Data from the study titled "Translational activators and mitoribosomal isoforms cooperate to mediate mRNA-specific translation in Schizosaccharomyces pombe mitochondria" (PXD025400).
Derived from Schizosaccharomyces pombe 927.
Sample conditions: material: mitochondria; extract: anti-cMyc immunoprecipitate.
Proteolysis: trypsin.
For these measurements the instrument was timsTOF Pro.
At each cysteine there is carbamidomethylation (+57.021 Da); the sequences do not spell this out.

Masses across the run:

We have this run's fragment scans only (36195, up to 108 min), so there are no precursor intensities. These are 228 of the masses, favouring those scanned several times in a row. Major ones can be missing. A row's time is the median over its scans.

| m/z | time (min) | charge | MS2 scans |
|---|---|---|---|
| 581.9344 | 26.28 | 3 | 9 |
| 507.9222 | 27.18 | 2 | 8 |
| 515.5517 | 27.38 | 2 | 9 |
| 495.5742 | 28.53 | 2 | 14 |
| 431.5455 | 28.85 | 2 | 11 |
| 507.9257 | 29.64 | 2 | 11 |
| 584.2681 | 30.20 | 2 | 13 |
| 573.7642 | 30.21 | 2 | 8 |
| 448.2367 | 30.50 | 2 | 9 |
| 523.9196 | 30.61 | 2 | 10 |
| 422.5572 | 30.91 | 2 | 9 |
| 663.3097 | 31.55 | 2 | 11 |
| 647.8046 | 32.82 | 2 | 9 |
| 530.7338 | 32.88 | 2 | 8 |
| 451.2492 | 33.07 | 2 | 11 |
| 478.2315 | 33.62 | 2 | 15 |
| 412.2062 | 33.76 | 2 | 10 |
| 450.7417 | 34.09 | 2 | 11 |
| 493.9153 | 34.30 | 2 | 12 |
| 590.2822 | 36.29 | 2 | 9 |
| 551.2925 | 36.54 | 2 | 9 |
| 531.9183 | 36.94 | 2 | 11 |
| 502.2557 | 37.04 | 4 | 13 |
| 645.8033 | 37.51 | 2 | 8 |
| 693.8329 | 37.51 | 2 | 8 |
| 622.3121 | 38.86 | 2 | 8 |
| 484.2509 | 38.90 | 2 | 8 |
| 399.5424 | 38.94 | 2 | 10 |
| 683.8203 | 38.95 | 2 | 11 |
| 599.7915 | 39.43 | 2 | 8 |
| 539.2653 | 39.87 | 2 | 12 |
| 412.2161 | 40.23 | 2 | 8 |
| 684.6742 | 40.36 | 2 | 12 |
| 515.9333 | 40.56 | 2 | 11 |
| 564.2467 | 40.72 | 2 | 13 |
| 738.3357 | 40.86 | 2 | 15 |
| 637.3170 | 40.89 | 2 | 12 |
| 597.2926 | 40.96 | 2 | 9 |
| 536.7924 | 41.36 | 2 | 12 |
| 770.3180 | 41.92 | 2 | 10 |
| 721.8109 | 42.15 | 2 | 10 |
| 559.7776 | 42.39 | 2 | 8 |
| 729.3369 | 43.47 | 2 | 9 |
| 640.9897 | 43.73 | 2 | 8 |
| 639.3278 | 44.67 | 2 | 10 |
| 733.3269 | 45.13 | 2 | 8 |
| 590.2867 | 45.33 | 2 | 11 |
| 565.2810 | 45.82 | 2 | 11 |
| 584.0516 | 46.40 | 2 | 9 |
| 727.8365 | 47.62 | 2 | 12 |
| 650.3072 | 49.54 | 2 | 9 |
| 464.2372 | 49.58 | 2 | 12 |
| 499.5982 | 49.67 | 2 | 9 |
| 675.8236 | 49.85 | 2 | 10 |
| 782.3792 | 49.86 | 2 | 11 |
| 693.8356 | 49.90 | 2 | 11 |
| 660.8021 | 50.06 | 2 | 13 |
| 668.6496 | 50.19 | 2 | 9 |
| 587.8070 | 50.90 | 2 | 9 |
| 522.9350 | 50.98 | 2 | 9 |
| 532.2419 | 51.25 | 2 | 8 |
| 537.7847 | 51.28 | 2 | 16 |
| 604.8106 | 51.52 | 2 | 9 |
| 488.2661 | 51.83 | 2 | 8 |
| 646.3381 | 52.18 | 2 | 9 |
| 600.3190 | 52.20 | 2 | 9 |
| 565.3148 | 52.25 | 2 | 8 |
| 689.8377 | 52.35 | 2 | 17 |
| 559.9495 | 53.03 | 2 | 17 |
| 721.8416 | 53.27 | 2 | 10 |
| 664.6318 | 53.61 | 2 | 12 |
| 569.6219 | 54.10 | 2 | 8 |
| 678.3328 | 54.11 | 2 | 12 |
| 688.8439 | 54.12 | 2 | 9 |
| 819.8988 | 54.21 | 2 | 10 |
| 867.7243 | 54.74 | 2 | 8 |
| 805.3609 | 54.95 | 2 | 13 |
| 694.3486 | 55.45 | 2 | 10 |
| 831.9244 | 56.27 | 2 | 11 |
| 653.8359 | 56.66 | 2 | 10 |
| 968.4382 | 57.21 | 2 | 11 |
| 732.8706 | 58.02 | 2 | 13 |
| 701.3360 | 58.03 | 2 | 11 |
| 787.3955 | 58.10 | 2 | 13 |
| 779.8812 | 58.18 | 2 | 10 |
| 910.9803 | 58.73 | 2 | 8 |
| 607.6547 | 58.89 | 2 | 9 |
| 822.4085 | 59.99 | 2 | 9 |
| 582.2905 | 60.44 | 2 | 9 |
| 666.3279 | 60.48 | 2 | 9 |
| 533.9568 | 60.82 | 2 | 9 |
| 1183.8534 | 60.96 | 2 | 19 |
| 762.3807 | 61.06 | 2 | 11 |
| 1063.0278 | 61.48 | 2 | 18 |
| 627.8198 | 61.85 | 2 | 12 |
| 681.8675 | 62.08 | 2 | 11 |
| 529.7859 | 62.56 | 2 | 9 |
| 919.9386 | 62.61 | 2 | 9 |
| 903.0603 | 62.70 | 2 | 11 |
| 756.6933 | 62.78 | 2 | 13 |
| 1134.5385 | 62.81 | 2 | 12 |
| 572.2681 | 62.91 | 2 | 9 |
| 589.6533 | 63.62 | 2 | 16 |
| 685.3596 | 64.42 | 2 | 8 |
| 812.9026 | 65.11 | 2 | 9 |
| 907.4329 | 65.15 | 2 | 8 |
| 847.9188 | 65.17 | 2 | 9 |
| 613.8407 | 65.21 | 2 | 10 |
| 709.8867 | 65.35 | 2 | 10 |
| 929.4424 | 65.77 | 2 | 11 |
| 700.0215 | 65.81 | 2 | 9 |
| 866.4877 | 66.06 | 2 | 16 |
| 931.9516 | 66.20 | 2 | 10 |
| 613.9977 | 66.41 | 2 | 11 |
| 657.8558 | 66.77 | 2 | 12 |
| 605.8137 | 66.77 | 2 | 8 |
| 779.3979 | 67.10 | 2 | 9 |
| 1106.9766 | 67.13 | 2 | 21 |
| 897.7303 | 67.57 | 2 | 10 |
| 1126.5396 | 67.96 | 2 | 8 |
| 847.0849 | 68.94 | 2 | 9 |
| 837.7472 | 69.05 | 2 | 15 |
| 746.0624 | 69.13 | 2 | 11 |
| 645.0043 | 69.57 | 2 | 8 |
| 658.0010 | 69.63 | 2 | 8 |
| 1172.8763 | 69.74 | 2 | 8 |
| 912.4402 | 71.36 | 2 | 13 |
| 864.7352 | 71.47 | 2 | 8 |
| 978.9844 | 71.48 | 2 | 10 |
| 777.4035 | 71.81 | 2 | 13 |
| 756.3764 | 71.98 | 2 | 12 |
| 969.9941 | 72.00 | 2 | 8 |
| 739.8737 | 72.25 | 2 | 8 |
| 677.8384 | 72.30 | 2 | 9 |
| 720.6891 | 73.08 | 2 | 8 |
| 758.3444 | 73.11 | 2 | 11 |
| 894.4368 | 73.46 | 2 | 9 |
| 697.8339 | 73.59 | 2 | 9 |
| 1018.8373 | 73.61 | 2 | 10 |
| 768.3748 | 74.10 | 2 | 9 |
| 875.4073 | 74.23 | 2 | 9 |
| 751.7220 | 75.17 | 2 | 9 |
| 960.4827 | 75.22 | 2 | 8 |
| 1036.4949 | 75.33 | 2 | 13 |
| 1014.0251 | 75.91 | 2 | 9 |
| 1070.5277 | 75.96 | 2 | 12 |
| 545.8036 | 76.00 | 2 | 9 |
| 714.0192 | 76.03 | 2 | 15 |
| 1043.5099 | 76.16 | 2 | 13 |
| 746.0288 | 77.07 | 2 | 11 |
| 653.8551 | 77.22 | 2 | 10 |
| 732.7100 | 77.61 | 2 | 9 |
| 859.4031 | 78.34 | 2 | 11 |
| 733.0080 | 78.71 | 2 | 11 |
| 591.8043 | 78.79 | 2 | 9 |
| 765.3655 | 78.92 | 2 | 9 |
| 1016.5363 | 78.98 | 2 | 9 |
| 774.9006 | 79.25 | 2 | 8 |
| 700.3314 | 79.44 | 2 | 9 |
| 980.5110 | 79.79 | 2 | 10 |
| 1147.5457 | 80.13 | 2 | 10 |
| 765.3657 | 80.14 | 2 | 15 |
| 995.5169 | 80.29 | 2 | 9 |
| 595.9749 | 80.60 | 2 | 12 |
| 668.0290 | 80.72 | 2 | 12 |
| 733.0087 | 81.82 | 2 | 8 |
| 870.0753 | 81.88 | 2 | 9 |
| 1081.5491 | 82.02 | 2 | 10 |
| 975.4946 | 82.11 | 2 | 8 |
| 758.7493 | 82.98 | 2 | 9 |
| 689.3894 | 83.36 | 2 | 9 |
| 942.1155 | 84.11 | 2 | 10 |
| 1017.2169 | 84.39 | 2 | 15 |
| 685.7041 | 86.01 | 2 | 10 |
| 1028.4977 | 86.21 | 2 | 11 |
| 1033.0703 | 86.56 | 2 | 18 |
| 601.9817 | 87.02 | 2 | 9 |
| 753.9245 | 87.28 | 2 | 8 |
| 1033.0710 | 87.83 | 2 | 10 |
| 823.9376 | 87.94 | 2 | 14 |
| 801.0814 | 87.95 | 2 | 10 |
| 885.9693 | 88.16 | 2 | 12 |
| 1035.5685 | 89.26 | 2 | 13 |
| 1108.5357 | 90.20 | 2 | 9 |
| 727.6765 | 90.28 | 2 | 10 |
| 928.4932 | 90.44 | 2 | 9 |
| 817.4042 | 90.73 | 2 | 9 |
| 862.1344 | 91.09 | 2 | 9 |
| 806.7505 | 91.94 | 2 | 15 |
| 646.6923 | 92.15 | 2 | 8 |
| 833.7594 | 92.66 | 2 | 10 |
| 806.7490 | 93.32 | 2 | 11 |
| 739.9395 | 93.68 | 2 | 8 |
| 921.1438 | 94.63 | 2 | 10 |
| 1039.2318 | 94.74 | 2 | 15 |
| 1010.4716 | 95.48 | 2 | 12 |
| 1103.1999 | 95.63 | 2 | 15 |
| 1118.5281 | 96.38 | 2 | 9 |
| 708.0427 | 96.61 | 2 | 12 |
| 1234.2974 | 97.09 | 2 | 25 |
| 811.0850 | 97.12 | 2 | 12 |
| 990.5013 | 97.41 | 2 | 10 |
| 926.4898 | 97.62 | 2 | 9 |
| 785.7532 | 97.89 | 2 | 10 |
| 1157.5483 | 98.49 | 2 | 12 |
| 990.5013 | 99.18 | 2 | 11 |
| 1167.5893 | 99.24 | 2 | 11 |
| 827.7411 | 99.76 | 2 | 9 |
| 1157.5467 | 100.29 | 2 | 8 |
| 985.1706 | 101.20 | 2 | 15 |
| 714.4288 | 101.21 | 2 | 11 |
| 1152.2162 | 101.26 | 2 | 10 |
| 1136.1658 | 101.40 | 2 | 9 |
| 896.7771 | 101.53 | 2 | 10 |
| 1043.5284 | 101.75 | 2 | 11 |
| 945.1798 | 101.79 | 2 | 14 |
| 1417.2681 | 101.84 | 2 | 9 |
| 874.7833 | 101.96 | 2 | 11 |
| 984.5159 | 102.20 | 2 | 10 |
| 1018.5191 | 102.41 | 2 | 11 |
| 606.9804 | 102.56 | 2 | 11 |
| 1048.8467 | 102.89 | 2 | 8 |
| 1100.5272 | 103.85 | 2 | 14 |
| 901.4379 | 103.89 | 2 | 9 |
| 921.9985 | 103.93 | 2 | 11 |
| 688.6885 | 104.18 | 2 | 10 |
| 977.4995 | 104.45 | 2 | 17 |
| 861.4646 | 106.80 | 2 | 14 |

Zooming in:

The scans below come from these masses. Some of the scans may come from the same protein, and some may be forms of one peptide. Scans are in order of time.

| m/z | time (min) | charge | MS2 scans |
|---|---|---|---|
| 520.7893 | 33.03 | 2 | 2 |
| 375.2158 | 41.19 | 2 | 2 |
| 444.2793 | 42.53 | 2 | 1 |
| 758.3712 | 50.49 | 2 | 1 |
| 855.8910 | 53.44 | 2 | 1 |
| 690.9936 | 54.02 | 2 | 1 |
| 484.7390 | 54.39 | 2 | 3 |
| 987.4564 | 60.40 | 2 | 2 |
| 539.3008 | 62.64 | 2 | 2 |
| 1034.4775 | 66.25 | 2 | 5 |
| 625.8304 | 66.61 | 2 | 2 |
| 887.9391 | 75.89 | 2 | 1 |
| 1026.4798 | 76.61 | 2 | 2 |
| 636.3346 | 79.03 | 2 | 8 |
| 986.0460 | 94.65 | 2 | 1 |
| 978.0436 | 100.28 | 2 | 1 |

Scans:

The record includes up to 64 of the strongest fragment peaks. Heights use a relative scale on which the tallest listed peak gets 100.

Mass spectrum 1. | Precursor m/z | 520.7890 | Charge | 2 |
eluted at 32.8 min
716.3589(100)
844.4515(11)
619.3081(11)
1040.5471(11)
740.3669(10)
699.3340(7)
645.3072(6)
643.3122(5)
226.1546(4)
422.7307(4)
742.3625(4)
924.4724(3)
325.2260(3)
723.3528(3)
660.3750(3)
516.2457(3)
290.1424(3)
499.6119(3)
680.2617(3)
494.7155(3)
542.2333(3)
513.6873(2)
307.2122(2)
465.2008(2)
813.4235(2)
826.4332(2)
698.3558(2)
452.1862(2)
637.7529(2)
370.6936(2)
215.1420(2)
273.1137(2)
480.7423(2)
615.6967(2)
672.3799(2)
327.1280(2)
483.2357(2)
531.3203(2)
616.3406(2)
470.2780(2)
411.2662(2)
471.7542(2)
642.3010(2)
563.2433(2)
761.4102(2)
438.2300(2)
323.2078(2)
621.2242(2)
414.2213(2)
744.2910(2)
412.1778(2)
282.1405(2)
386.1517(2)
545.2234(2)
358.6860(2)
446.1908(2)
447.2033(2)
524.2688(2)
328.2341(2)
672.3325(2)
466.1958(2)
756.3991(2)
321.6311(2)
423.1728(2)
Ions assigned:
y(2) +DR 290.14
y(5) +TID 619.31
y(6) +P 716.36
y(6)++ 358.69
y(7) +K 844.45
y(7)++ 422.73
b(3) +VPK 325.23
y(6)-H2O 698.36
y(6)-NH3 699.33
y(7)-H2O 826.43
y(7)-NH3++ 414.22
y(8)-NH3 924.47
b(3)-H2O 307.21
internal-PK 226.15
internal-PKP 323.21
Proposed peptide: VPKPTIDDR
ID confidence: 0.99

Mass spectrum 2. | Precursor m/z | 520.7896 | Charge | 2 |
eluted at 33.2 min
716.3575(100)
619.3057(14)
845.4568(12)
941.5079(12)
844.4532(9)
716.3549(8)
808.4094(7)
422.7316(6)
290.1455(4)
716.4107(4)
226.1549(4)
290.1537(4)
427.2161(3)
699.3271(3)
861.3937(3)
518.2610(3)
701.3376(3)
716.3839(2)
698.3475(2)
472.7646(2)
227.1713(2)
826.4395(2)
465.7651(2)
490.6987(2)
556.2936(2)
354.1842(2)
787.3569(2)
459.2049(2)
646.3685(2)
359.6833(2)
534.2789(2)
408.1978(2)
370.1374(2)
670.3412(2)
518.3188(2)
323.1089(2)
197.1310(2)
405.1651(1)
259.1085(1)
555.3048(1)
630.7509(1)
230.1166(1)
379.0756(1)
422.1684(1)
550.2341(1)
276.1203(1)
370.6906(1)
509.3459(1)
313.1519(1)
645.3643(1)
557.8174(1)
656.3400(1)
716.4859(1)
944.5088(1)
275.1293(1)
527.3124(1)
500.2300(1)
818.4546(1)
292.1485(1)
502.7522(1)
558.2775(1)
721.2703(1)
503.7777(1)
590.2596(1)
The same precursor as scan 1 and at about the same time. Recurring here: that scan's y(2), y(5), y(6), y(7) and y(7)++.
Ions assigned:
y(2) +DR 290.15
y(4) +ID 518.26
y(5) +T 619.31
y(6) +P 716.36
y(7) +K 844.45
y(7)++ 422.73
y(8) +P 941.51
b(2) +VP 197.13
y(6)-H2O 698.35
y(6)-NH3 699.33
y(7)-H2O 826.44
internal-PK 226.15
internal-PTID 427.22
Proposed peptide: VPKPTIDDR
ID confidence: 0.99

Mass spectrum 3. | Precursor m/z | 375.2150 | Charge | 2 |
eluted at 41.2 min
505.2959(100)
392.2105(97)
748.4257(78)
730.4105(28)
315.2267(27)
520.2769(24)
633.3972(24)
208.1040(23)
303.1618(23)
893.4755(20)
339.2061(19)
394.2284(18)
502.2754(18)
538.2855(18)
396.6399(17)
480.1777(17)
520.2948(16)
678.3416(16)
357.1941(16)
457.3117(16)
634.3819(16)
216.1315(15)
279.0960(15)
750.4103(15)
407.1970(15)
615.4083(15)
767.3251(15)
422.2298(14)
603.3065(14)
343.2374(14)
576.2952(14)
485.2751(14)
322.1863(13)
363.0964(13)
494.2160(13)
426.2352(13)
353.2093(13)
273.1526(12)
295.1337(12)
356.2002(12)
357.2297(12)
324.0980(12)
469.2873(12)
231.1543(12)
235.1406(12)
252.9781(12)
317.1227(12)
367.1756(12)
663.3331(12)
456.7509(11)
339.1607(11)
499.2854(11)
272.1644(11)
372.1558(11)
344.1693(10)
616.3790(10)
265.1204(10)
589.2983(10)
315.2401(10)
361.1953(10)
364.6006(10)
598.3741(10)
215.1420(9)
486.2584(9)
Ions assigned:
y(4) 392.21
y(5) +L 505.30
b(6) 603.31
y(2)-H2O 216.13
Proposed peptide: MILSASK
ID confidence: 0.35

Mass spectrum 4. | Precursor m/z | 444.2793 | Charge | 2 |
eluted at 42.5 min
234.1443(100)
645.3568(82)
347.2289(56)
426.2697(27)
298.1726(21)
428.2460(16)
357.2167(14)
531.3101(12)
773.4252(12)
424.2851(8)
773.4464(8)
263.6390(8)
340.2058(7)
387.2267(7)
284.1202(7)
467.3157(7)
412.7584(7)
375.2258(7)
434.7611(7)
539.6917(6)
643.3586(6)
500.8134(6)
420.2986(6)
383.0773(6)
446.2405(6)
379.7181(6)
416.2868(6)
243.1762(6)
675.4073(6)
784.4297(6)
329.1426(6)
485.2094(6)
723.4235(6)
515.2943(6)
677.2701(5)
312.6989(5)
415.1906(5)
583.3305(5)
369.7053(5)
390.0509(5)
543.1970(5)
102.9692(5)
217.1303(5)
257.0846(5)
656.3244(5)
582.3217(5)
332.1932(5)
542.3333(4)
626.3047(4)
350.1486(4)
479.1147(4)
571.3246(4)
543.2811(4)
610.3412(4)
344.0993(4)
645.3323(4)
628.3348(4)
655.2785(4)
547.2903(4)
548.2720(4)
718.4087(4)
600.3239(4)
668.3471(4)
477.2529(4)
Ions assigned: none made
Proposed peptide: no confident match

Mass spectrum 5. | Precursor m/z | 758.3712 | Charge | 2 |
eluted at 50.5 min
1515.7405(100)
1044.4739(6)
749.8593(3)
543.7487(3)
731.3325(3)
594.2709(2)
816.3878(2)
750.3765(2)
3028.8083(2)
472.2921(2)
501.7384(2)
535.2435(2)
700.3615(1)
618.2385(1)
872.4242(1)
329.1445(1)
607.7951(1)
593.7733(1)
Ions assigned:
y(4) 472.29
y(7) +DND 816.39
b(6) 700.36
b(9) +DND 1044.47
prec-NH3++ 749.86
prec 1515.74
Proposed peptide: LSLRDDDNDSIPR
ID confidence: 0.60

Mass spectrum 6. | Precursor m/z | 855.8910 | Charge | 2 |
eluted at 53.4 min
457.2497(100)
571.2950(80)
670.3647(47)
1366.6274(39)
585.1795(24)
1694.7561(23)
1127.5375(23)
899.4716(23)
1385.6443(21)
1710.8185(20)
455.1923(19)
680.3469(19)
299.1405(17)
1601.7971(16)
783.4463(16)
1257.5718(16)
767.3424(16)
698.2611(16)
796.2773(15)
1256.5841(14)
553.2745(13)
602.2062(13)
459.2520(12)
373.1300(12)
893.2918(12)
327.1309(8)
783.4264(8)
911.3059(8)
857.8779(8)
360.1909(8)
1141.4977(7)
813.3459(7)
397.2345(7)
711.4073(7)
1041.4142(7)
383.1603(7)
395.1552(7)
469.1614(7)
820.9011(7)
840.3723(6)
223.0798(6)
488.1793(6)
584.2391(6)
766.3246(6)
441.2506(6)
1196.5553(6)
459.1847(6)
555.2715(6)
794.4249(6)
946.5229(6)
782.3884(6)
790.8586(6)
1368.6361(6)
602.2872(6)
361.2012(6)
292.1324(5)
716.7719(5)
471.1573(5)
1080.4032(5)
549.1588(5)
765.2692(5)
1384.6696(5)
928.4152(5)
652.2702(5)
Ions assigned:
y(4) 457.25
y(5) +N 571.30
y(6) +V 670.36
y(7) +L 783.45
y(10) +DND 1127.54
y(11) +E 1256.58
y(12) +Q 1384.67
b(2) +YY 327.13
b(3) +Q 455.19
b(4) +E 584.24
b(8) 1041.41
y(10)-H2O++ 555.27
y(12)-H2O 1366.63
b(6)-NH3 796.28
b(7)-NH3 911.31
a(2) 299.14
Proposed peptide: YYQEDNDLVNPANR
ID confidence: 0.99

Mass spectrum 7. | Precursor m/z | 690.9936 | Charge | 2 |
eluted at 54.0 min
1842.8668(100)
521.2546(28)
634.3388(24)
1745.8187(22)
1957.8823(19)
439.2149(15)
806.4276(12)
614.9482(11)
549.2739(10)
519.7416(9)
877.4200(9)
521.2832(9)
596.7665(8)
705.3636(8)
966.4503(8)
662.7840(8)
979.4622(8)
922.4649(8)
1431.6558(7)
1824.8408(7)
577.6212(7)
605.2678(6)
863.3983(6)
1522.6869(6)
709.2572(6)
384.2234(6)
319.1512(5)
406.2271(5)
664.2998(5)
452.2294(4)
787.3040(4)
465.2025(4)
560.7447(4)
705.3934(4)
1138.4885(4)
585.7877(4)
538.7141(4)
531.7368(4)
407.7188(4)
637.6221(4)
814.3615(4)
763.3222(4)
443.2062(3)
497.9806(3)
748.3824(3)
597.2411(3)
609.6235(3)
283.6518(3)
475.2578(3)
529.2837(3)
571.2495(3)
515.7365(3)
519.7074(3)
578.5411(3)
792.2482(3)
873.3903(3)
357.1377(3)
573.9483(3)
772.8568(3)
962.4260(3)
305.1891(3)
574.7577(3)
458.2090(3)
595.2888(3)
Ions assigned: none made
Proposed peptide: no confident match

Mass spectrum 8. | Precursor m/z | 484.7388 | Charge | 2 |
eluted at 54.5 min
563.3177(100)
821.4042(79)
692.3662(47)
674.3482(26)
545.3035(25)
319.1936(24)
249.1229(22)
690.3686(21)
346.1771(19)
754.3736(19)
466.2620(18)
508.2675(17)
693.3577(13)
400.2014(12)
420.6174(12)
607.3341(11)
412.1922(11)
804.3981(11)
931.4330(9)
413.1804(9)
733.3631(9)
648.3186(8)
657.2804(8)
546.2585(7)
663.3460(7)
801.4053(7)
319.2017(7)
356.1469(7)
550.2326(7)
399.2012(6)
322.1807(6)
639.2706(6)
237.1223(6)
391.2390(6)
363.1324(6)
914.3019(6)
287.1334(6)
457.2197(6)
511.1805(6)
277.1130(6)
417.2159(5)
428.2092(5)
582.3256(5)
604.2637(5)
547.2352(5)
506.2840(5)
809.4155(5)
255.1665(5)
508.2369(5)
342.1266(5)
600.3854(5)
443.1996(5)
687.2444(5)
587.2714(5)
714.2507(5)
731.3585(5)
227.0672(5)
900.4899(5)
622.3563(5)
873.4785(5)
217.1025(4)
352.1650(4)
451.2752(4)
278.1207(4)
Ions assigned:
y(3) +TAK 319.19
y(4) +F 466.26
y(5) +P 563.32
y(6) +E 692.37
y(7) +E 821.40
b(2) +FE 277.11
y(5)-H2O 545.30
y(6)-H2O 674.35
a(2) 249.12
internal-PFT 346.18
Proposed peptide: FEEPFTAK
ID confidence: 0.99

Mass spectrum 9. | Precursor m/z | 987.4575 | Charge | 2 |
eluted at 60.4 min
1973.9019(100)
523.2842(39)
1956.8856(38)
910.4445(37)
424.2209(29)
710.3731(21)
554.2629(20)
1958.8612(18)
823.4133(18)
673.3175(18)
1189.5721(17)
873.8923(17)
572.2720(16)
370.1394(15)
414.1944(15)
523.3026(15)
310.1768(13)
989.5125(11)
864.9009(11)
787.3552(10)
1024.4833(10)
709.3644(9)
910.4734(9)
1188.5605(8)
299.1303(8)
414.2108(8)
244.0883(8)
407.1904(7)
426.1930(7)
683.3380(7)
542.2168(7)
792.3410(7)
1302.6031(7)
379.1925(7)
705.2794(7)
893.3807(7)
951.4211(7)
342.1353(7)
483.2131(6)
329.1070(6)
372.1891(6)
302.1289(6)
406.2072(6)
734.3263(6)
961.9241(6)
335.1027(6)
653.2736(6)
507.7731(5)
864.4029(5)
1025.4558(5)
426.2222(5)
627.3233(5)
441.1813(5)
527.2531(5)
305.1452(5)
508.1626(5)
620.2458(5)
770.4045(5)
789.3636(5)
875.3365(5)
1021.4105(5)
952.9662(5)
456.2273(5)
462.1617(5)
Ions assigned:
y(2) +YK 310.18
y(3) +N 424.22
y(4) +V 523.28
y(5) +W 709.36
y(6) +N 823.41
y(7) +S 910.44
y(8) +N 1024.48
b(4) 414.19
b(6) +SA 572.27
b(7) +T 673.32
b(8) +N 787.36
y(3)-H2O 406.21
y(3)-NH3 407.19
y(15)-H2O++ 864.40
y(15)-NH3++ 864.90
b(5)-H2O 483.21
b(6)-H2O 554.26
prec 1973.90
Proposed peptide: LDQGSATNYNSNWVNYK
ID confidence: 0.99

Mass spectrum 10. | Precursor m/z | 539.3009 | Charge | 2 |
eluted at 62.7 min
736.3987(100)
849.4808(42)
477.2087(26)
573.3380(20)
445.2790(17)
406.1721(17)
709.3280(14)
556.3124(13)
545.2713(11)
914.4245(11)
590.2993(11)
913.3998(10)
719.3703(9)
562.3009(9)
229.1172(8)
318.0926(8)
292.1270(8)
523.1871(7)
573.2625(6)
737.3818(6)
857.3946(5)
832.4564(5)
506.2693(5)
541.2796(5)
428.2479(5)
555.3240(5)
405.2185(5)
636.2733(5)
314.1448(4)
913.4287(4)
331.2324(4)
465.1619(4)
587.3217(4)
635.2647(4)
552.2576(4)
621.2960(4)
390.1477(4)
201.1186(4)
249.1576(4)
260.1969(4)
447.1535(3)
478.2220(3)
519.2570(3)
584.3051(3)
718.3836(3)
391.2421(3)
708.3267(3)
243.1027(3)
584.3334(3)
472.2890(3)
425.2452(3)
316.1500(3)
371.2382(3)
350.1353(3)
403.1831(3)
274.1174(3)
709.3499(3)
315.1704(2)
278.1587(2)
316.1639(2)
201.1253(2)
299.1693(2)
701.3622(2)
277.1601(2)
Ions assigned:
y(2) +LK 260.20
y(3) +A 331.23
y(4) +N 445.28
y(5) +Q 573.34
y(6) +Y 736.40
y(7) +I 849.48
y(7)++ 425.25
b(2) +DL 229.12
y(4)-NH3 428.25
y(5)-NH3 556.31
y(6)-NH3 719.37
y(7)-NH3 832.46
a(2) 201.13
internal-YQ 292.13
internal-NAL 299.17
internal-QNA 314.14
internal-YQN 406.17
internal-YQNA 477.21
internal-IYQN 519.26
Proposed peptide: DLIYQNALK
ID confidence: 0.99

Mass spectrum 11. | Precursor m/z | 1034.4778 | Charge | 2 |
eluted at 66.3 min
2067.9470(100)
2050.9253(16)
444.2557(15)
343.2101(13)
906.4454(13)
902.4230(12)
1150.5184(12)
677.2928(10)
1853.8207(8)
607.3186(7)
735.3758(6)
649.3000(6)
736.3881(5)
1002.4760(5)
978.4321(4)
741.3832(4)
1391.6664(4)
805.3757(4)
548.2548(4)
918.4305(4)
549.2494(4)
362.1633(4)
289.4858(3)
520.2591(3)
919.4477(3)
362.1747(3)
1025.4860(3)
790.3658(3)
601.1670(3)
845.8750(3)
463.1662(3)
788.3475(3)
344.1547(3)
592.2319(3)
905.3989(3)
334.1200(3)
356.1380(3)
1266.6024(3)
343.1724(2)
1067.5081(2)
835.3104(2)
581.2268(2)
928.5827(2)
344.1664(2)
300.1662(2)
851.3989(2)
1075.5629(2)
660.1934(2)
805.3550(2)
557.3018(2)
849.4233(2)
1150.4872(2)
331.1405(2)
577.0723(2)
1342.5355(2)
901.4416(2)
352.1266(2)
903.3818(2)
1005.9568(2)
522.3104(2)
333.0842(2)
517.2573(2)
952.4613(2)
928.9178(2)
Ions assigned:
y(3) +PAR 343.21
y(4) +T 444.26
y(5) +Y 607.32
y(6) +Q 735.38
y(7) +N 849.42
y(8) +G 906.45
y(10) +DE 1150.52
y(12) +QL 1391.67
y(15) +M[Oxidation]WE 1853.82
b(3) +LTM[Oxidation] 362.17
b(4) +W 548.25
b(5) +E 677.29
b(6) +Q 805.36
b(7) +L 918.43
b(3)-H2O 344.17
a(4) 520.26
a(5) 649.30
prec-CH4SO++ 1002.48
prec-H2O++ 1025.49
prec 2067.95
internal-M[Oxidation]WE 463.17
Proposed peptide: LTM[Oxidation]WEQLDEGNQYTPAR
ID confidence: 0.99

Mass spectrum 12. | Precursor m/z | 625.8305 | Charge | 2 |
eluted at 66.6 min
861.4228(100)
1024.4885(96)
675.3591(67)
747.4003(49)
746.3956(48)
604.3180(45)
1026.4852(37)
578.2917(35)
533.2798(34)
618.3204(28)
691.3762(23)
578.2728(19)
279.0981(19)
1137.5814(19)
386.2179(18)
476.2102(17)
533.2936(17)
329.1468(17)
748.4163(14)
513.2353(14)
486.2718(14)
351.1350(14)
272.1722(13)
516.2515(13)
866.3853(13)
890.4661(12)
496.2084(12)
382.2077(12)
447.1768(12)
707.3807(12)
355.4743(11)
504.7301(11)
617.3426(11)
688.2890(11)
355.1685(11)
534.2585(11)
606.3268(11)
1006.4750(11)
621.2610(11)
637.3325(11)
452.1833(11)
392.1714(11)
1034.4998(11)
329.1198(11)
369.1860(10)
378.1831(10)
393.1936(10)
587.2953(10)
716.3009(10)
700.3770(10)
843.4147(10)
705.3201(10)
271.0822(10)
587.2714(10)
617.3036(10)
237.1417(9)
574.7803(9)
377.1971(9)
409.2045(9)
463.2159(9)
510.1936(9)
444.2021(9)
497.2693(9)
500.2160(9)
Ions assigned:
y(2) +PR 272.17
y(4) +GG 386.22
y(5) +F 533.28
y(6) +A 604.32
y(7) +A 675.36
y(8) +A 746.40
y(9) +D 861.42
y(10) +Y 1024.49
y(11) +L 1137.58
y(4)-NH3 369.19
y(5)-NH3 516.25
y(6)-NH3 587.30
y(9)-H2O 843.41
y(10)-H2O 1006.48
b(7)-H2O 700.38
internal-YD 279.10
internal-DAAA 329.15
internal-LYDA 463.22
Proposed peptide: ILYDAAAFGGPR
ID confidence: 0.99

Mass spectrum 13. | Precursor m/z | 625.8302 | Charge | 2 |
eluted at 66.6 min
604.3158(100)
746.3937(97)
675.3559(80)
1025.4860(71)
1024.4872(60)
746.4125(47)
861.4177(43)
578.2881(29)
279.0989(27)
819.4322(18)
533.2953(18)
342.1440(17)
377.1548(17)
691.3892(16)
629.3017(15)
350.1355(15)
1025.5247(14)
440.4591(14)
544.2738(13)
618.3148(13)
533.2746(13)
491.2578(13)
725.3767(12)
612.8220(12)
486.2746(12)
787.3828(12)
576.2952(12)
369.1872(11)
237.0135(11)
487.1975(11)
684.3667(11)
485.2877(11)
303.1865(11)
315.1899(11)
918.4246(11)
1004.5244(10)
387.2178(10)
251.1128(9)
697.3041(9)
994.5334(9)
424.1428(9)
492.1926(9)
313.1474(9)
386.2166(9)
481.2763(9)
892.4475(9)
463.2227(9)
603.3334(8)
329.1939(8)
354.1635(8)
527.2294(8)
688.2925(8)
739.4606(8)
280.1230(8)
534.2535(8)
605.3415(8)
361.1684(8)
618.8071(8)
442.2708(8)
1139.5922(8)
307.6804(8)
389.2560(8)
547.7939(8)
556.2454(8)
Same precursor as scan 12 and at about the same time. Recurring here: that scan's y(4), y(5), y(6), y(7), y(8), y(9) and y(10).
Ions assigned:
y(3) +GPR 329.19
y(4) +G 386.22
y(5) +F 533.27
y(6) +A 604.32
y(7) +A 675.36
y(8) +A 746.39
y(9) +D 861.42
y(10) +Y 1024.49
b(5) 576.30
y(4)-NH3 369.19
internal-YDA 350.14
y(10) iso1 1025.49
Proposed peptide: ILYDAAAFGGPR
ID confidence: 0.99

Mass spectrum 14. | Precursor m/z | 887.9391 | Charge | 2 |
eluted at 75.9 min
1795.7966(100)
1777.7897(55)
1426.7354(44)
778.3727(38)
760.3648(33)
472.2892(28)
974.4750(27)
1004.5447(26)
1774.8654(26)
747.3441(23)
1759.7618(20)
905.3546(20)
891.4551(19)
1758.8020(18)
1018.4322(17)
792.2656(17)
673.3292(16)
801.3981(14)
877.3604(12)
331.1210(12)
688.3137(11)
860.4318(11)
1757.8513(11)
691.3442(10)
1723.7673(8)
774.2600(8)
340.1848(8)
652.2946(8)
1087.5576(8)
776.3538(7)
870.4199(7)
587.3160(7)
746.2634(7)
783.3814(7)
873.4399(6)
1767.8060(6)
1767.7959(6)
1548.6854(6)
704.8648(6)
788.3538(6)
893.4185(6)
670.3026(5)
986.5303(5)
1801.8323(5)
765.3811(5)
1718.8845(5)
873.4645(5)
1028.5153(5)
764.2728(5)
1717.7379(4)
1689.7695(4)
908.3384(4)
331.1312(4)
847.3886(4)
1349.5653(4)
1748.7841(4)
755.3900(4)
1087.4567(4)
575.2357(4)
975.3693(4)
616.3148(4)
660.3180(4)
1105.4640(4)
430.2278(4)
Ions assigned:
y(4) 472.29
y(5) +D 587.32
y(6) +C 747.34
y(7) +L 860.43
y(8) +N 974.48
y(9) +I 1087.56
y(12) +PEL 1426.74
b(6) 575.24
b(7) +L 688.31
b(8) +I 801.40
b(10) +NL 1028.52
y(12)-H2O++ 704.86
b(4)-H2O 331.12
b(7)-H2O 670.30
b(8)-H2O 783.38
a(7) 660.32
prec 1774.87
internal-PEL 340.18
Proposed peptide: SSSSPELINLCDPSLR
ID confidence: 0.99

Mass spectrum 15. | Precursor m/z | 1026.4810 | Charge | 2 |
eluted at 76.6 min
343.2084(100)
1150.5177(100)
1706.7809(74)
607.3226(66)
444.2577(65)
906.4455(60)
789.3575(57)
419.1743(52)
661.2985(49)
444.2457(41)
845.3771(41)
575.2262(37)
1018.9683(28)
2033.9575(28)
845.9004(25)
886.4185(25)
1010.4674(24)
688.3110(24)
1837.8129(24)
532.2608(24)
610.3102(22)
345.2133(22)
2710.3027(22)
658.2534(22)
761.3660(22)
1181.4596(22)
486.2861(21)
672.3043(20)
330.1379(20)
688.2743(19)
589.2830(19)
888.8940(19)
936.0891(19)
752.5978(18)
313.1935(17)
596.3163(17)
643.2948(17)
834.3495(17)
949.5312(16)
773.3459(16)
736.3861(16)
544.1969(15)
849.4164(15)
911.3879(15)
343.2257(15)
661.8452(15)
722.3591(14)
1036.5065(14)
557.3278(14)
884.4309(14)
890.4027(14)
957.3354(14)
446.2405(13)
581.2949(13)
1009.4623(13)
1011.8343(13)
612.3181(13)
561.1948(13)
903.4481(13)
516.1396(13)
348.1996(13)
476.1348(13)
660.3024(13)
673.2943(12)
Relative to scan 11, this peptide measures about 15.99 Da lighter. The peaks in common include that scan's y(3), y(4), y(5), y(7), y(8) and y(10). Moved by the same mass: scan 11's b(4) to 532.26, b(5) to 661.30, b(6) to 789.36, y(15) to 1837.81.
Ions assigned:
y(3) +PAR 343.21
y(4) +T 444.26
y(5) +Y 607.32
y(7) +NQ 849.42
y(8) +G 906.45
y(10) +DE 1150.52
y(14) 1706.78
y(15) +M 1837.81
b(4) 532.26
b(5) +E 661.30
b(6) +Q 789.36
y(14)-NH3++ 845.38
b(5)-H2O 643.29
b(7)-H2O 884.43
a(6) 761.37
internal-TMW 419.17
internal-MWEQ 575.23
Proposed peptide: LTMWEQLDEGNQYTPAR
ID confidence: 0.99

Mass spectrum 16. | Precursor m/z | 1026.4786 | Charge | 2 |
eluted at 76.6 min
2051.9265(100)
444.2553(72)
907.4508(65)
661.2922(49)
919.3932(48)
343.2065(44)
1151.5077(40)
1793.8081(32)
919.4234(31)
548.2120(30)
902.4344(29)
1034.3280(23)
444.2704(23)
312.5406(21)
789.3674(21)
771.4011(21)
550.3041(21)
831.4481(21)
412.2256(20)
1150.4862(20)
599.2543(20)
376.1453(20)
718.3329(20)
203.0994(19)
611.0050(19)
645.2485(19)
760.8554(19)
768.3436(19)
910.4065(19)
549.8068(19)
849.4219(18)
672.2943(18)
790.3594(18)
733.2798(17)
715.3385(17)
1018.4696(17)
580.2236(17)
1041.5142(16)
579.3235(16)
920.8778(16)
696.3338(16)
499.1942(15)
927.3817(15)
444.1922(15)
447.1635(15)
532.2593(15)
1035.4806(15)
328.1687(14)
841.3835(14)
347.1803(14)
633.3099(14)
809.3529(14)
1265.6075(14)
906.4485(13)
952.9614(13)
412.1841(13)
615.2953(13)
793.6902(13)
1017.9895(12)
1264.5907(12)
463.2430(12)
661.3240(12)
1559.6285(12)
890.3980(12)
The same precursor as scan 15 and at about the same time. Shared peaks include that scan's b(4), b(5), b(6), y(3), y(4), y(7) and y(8).
Ions assigned:
y(3) +PAR 343.21
y(4) +T 444.26
y(7) +NQY 849.42
y(8) +G 906.45
y(9) +E 1035.48
y(12)++ +QLD 696.33
y(13)++ +E 760.86
y(15)++ +MW 919.42
b(4) 532.26
b(5) +E 661.29
b(6) +Q 789.37
b(7) +L 902.43
y(9)-NH3 1018.47
y(15)-H2O++ 910.41
b(3)-H2O 328.17
a(5) 633.31
Proposed peptide: LTMWEQLDEGNQYTPAR
ID confidence: 0.99

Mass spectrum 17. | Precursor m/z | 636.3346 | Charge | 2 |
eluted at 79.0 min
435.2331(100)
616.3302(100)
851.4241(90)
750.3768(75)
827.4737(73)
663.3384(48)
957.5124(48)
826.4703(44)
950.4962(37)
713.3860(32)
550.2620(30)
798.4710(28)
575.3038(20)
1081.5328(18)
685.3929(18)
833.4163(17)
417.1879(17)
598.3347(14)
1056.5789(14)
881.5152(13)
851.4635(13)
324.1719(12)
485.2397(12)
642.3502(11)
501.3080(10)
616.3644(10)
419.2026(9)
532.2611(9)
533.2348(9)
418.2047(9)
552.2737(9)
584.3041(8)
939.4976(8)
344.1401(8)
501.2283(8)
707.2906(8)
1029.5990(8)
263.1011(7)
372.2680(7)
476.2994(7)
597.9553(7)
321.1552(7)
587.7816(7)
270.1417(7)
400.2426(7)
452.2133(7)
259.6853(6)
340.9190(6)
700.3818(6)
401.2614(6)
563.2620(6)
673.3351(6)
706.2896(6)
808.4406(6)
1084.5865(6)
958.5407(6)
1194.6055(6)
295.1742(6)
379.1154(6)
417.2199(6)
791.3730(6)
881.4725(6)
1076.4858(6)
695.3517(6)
Ions assigned: none made
Proposed peptide: unassigned

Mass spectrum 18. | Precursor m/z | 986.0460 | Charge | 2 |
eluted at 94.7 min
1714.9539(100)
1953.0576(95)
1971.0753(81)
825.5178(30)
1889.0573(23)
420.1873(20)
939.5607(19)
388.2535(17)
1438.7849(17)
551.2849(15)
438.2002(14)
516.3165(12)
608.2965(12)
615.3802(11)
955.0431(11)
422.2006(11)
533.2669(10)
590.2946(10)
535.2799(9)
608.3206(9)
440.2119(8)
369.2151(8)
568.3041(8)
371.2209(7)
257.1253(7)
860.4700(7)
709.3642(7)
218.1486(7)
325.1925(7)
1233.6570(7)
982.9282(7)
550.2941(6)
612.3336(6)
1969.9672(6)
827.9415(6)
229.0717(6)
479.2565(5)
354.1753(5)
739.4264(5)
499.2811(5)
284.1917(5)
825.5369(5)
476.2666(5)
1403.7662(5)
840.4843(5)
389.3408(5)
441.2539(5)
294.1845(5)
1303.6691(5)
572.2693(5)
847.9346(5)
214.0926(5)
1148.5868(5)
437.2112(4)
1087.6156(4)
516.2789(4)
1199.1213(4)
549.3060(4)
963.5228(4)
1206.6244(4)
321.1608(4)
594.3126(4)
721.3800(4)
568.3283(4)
Ions assigned:
y(2) +AK 218.15
y(4) +GI 388.25
y(5) +Q 516.32
y(6) +V 615.38
y(8) +PL 825.52
y(9) +N 939.56
y(11) +FM[Oxidation] 1233.66
y(13) +GI 1403.77
y(16) +PTL 1714.95
b(2) +QQ 257.13
b(3) +P 354.18
b(5) +TL 568.30
y(5)-NH3 499.28
y(10)-NH3++ 535.28
b(4)-H2O 437.21
b(4)-NH3 438.20
b(5)-H2O 550.29
b(5)-NH3 551.28
b(6)-NH3 608.30
b(7)-NH3 721.38
prec 1971.08
internal-PTLG 369.22
Proposed peptide: QQPTLGIFM[Oxidation]NPLVQGIAK
ID confidence: 0.99

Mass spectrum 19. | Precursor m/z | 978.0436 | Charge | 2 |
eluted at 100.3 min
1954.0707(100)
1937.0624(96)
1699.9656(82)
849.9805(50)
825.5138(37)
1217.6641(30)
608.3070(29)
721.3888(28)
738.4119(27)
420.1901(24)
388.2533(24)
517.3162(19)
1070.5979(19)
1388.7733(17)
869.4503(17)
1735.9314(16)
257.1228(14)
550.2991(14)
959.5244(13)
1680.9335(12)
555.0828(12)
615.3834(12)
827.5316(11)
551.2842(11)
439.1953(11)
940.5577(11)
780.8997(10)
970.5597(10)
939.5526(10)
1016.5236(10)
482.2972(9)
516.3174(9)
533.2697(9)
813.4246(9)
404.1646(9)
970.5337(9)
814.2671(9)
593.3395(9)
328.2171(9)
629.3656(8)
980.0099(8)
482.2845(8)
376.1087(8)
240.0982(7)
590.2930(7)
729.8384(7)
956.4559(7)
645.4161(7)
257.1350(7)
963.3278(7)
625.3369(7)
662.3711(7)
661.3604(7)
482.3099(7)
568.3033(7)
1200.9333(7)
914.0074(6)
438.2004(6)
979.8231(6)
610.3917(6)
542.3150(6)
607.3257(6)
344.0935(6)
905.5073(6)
Compared with scan 18, this peptide measures about 16.00 Da lighter. The peaks in common include scan 18's b(2), b(5), y(4), y(5), y(6), y(8) and y(9). Shifted by that mass: scan 18's y(11) to 1217.66.
Ions assigned:
y(4) 388.25
y(5) +Q 516.32
y(6) +V 615.38
y(8) +PL 825.51
y(9) +N 939.55
y(10) +M 1070.60
y(11) +F 1217.66
y(16)++ 849.98
y(17)++ +Q 914.01
b(2) +QQ 257.12
b(5) +PTL 568.30
b(7) +GI 738.41
b(9) +FM 1016.52
y(16)-H2O 1680.93
b(2)-NH3 240.10
b(4)-NH3 438.20
b(5)-H2O 550.30
b(5)-NH3 551.28
b(6)-NH3 608.31
b(7)-NH3 721.39
internal-PTLGI 482.30
internal-PTLGIF 629.37
y(9) iso1 940.56
Proposed peptide: QQPTLGIFMNPLVQGIAK
ID confidence: 0.99

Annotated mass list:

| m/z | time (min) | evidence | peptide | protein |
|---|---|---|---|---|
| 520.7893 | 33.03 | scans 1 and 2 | VPKPTIDDR | SPBC119.09c |
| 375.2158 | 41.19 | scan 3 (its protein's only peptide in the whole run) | MILSASK (only a guess) | orc5, if the peptide is right (rests on one peptide) |
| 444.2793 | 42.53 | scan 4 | not assigned | - |
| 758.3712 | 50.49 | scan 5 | LSLRDDDNDSIPR (uncertain) | SPBC119.09c, if the peptide is right |
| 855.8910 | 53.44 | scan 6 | YYQEDNDLVNPANR | SPBC19C7.11 |
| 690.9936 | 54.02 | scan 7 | not assigned | - |
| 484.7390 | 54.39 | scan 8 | FEEPFTAK | cho1 |
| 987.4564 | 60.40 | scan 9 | LDQGSATNYNSNWVNYK | SPBC119.09c |
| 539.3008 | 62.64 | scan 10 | DLIYQNALK | cho1 |
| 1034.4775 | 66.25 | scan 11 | LTM[Oxidation]WEQLDEGNQYTPAR | SPBC119.09c |
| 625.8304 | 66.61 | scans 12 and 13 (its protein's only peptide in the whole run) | ILYDAAAFGGPR | mtf1 (rests on one peptide) |
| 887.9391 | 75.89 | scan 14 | SSSSPELINLCDPSLR | SPBC19C7.11 |
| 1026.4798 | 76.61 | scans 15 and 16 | LTMWEQLDEGNQYTPAR | SPBC119.09c |
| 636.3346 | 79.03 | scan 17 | not assigned | - |
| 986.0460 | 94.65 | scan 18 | QQPTLGIFM[Oxidation]NPLVQGIAK | cho1 |
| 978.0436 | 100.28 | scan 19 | QQPTLGIFMNPLVQGIAK | cho1 |

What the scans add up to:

- Scans 1, 2, 9, 11, 15 and 16: 3 peptides of Uncharacterized protein C119.09c (SPBC119.09c, O42901). These scans cover residues 17-42 and 104-120 of its 186 residues. Scan 5 may belong here too.
- Scans 6 and 14: 2 peptides of Putative anion/proton exchange transporter C19C7.11 (SPBC19C7.11, O60159). These scans cover residues 400-415 and 727-740 of its 766 residues.
- Scans 8, 10, 18 and 19: 3 peptides of Phosphatidyl-N-methylethanolamine N-methyltransferase (cho1, O74827). These scans cover residues 64-90 and 175-182 of its 196 residues.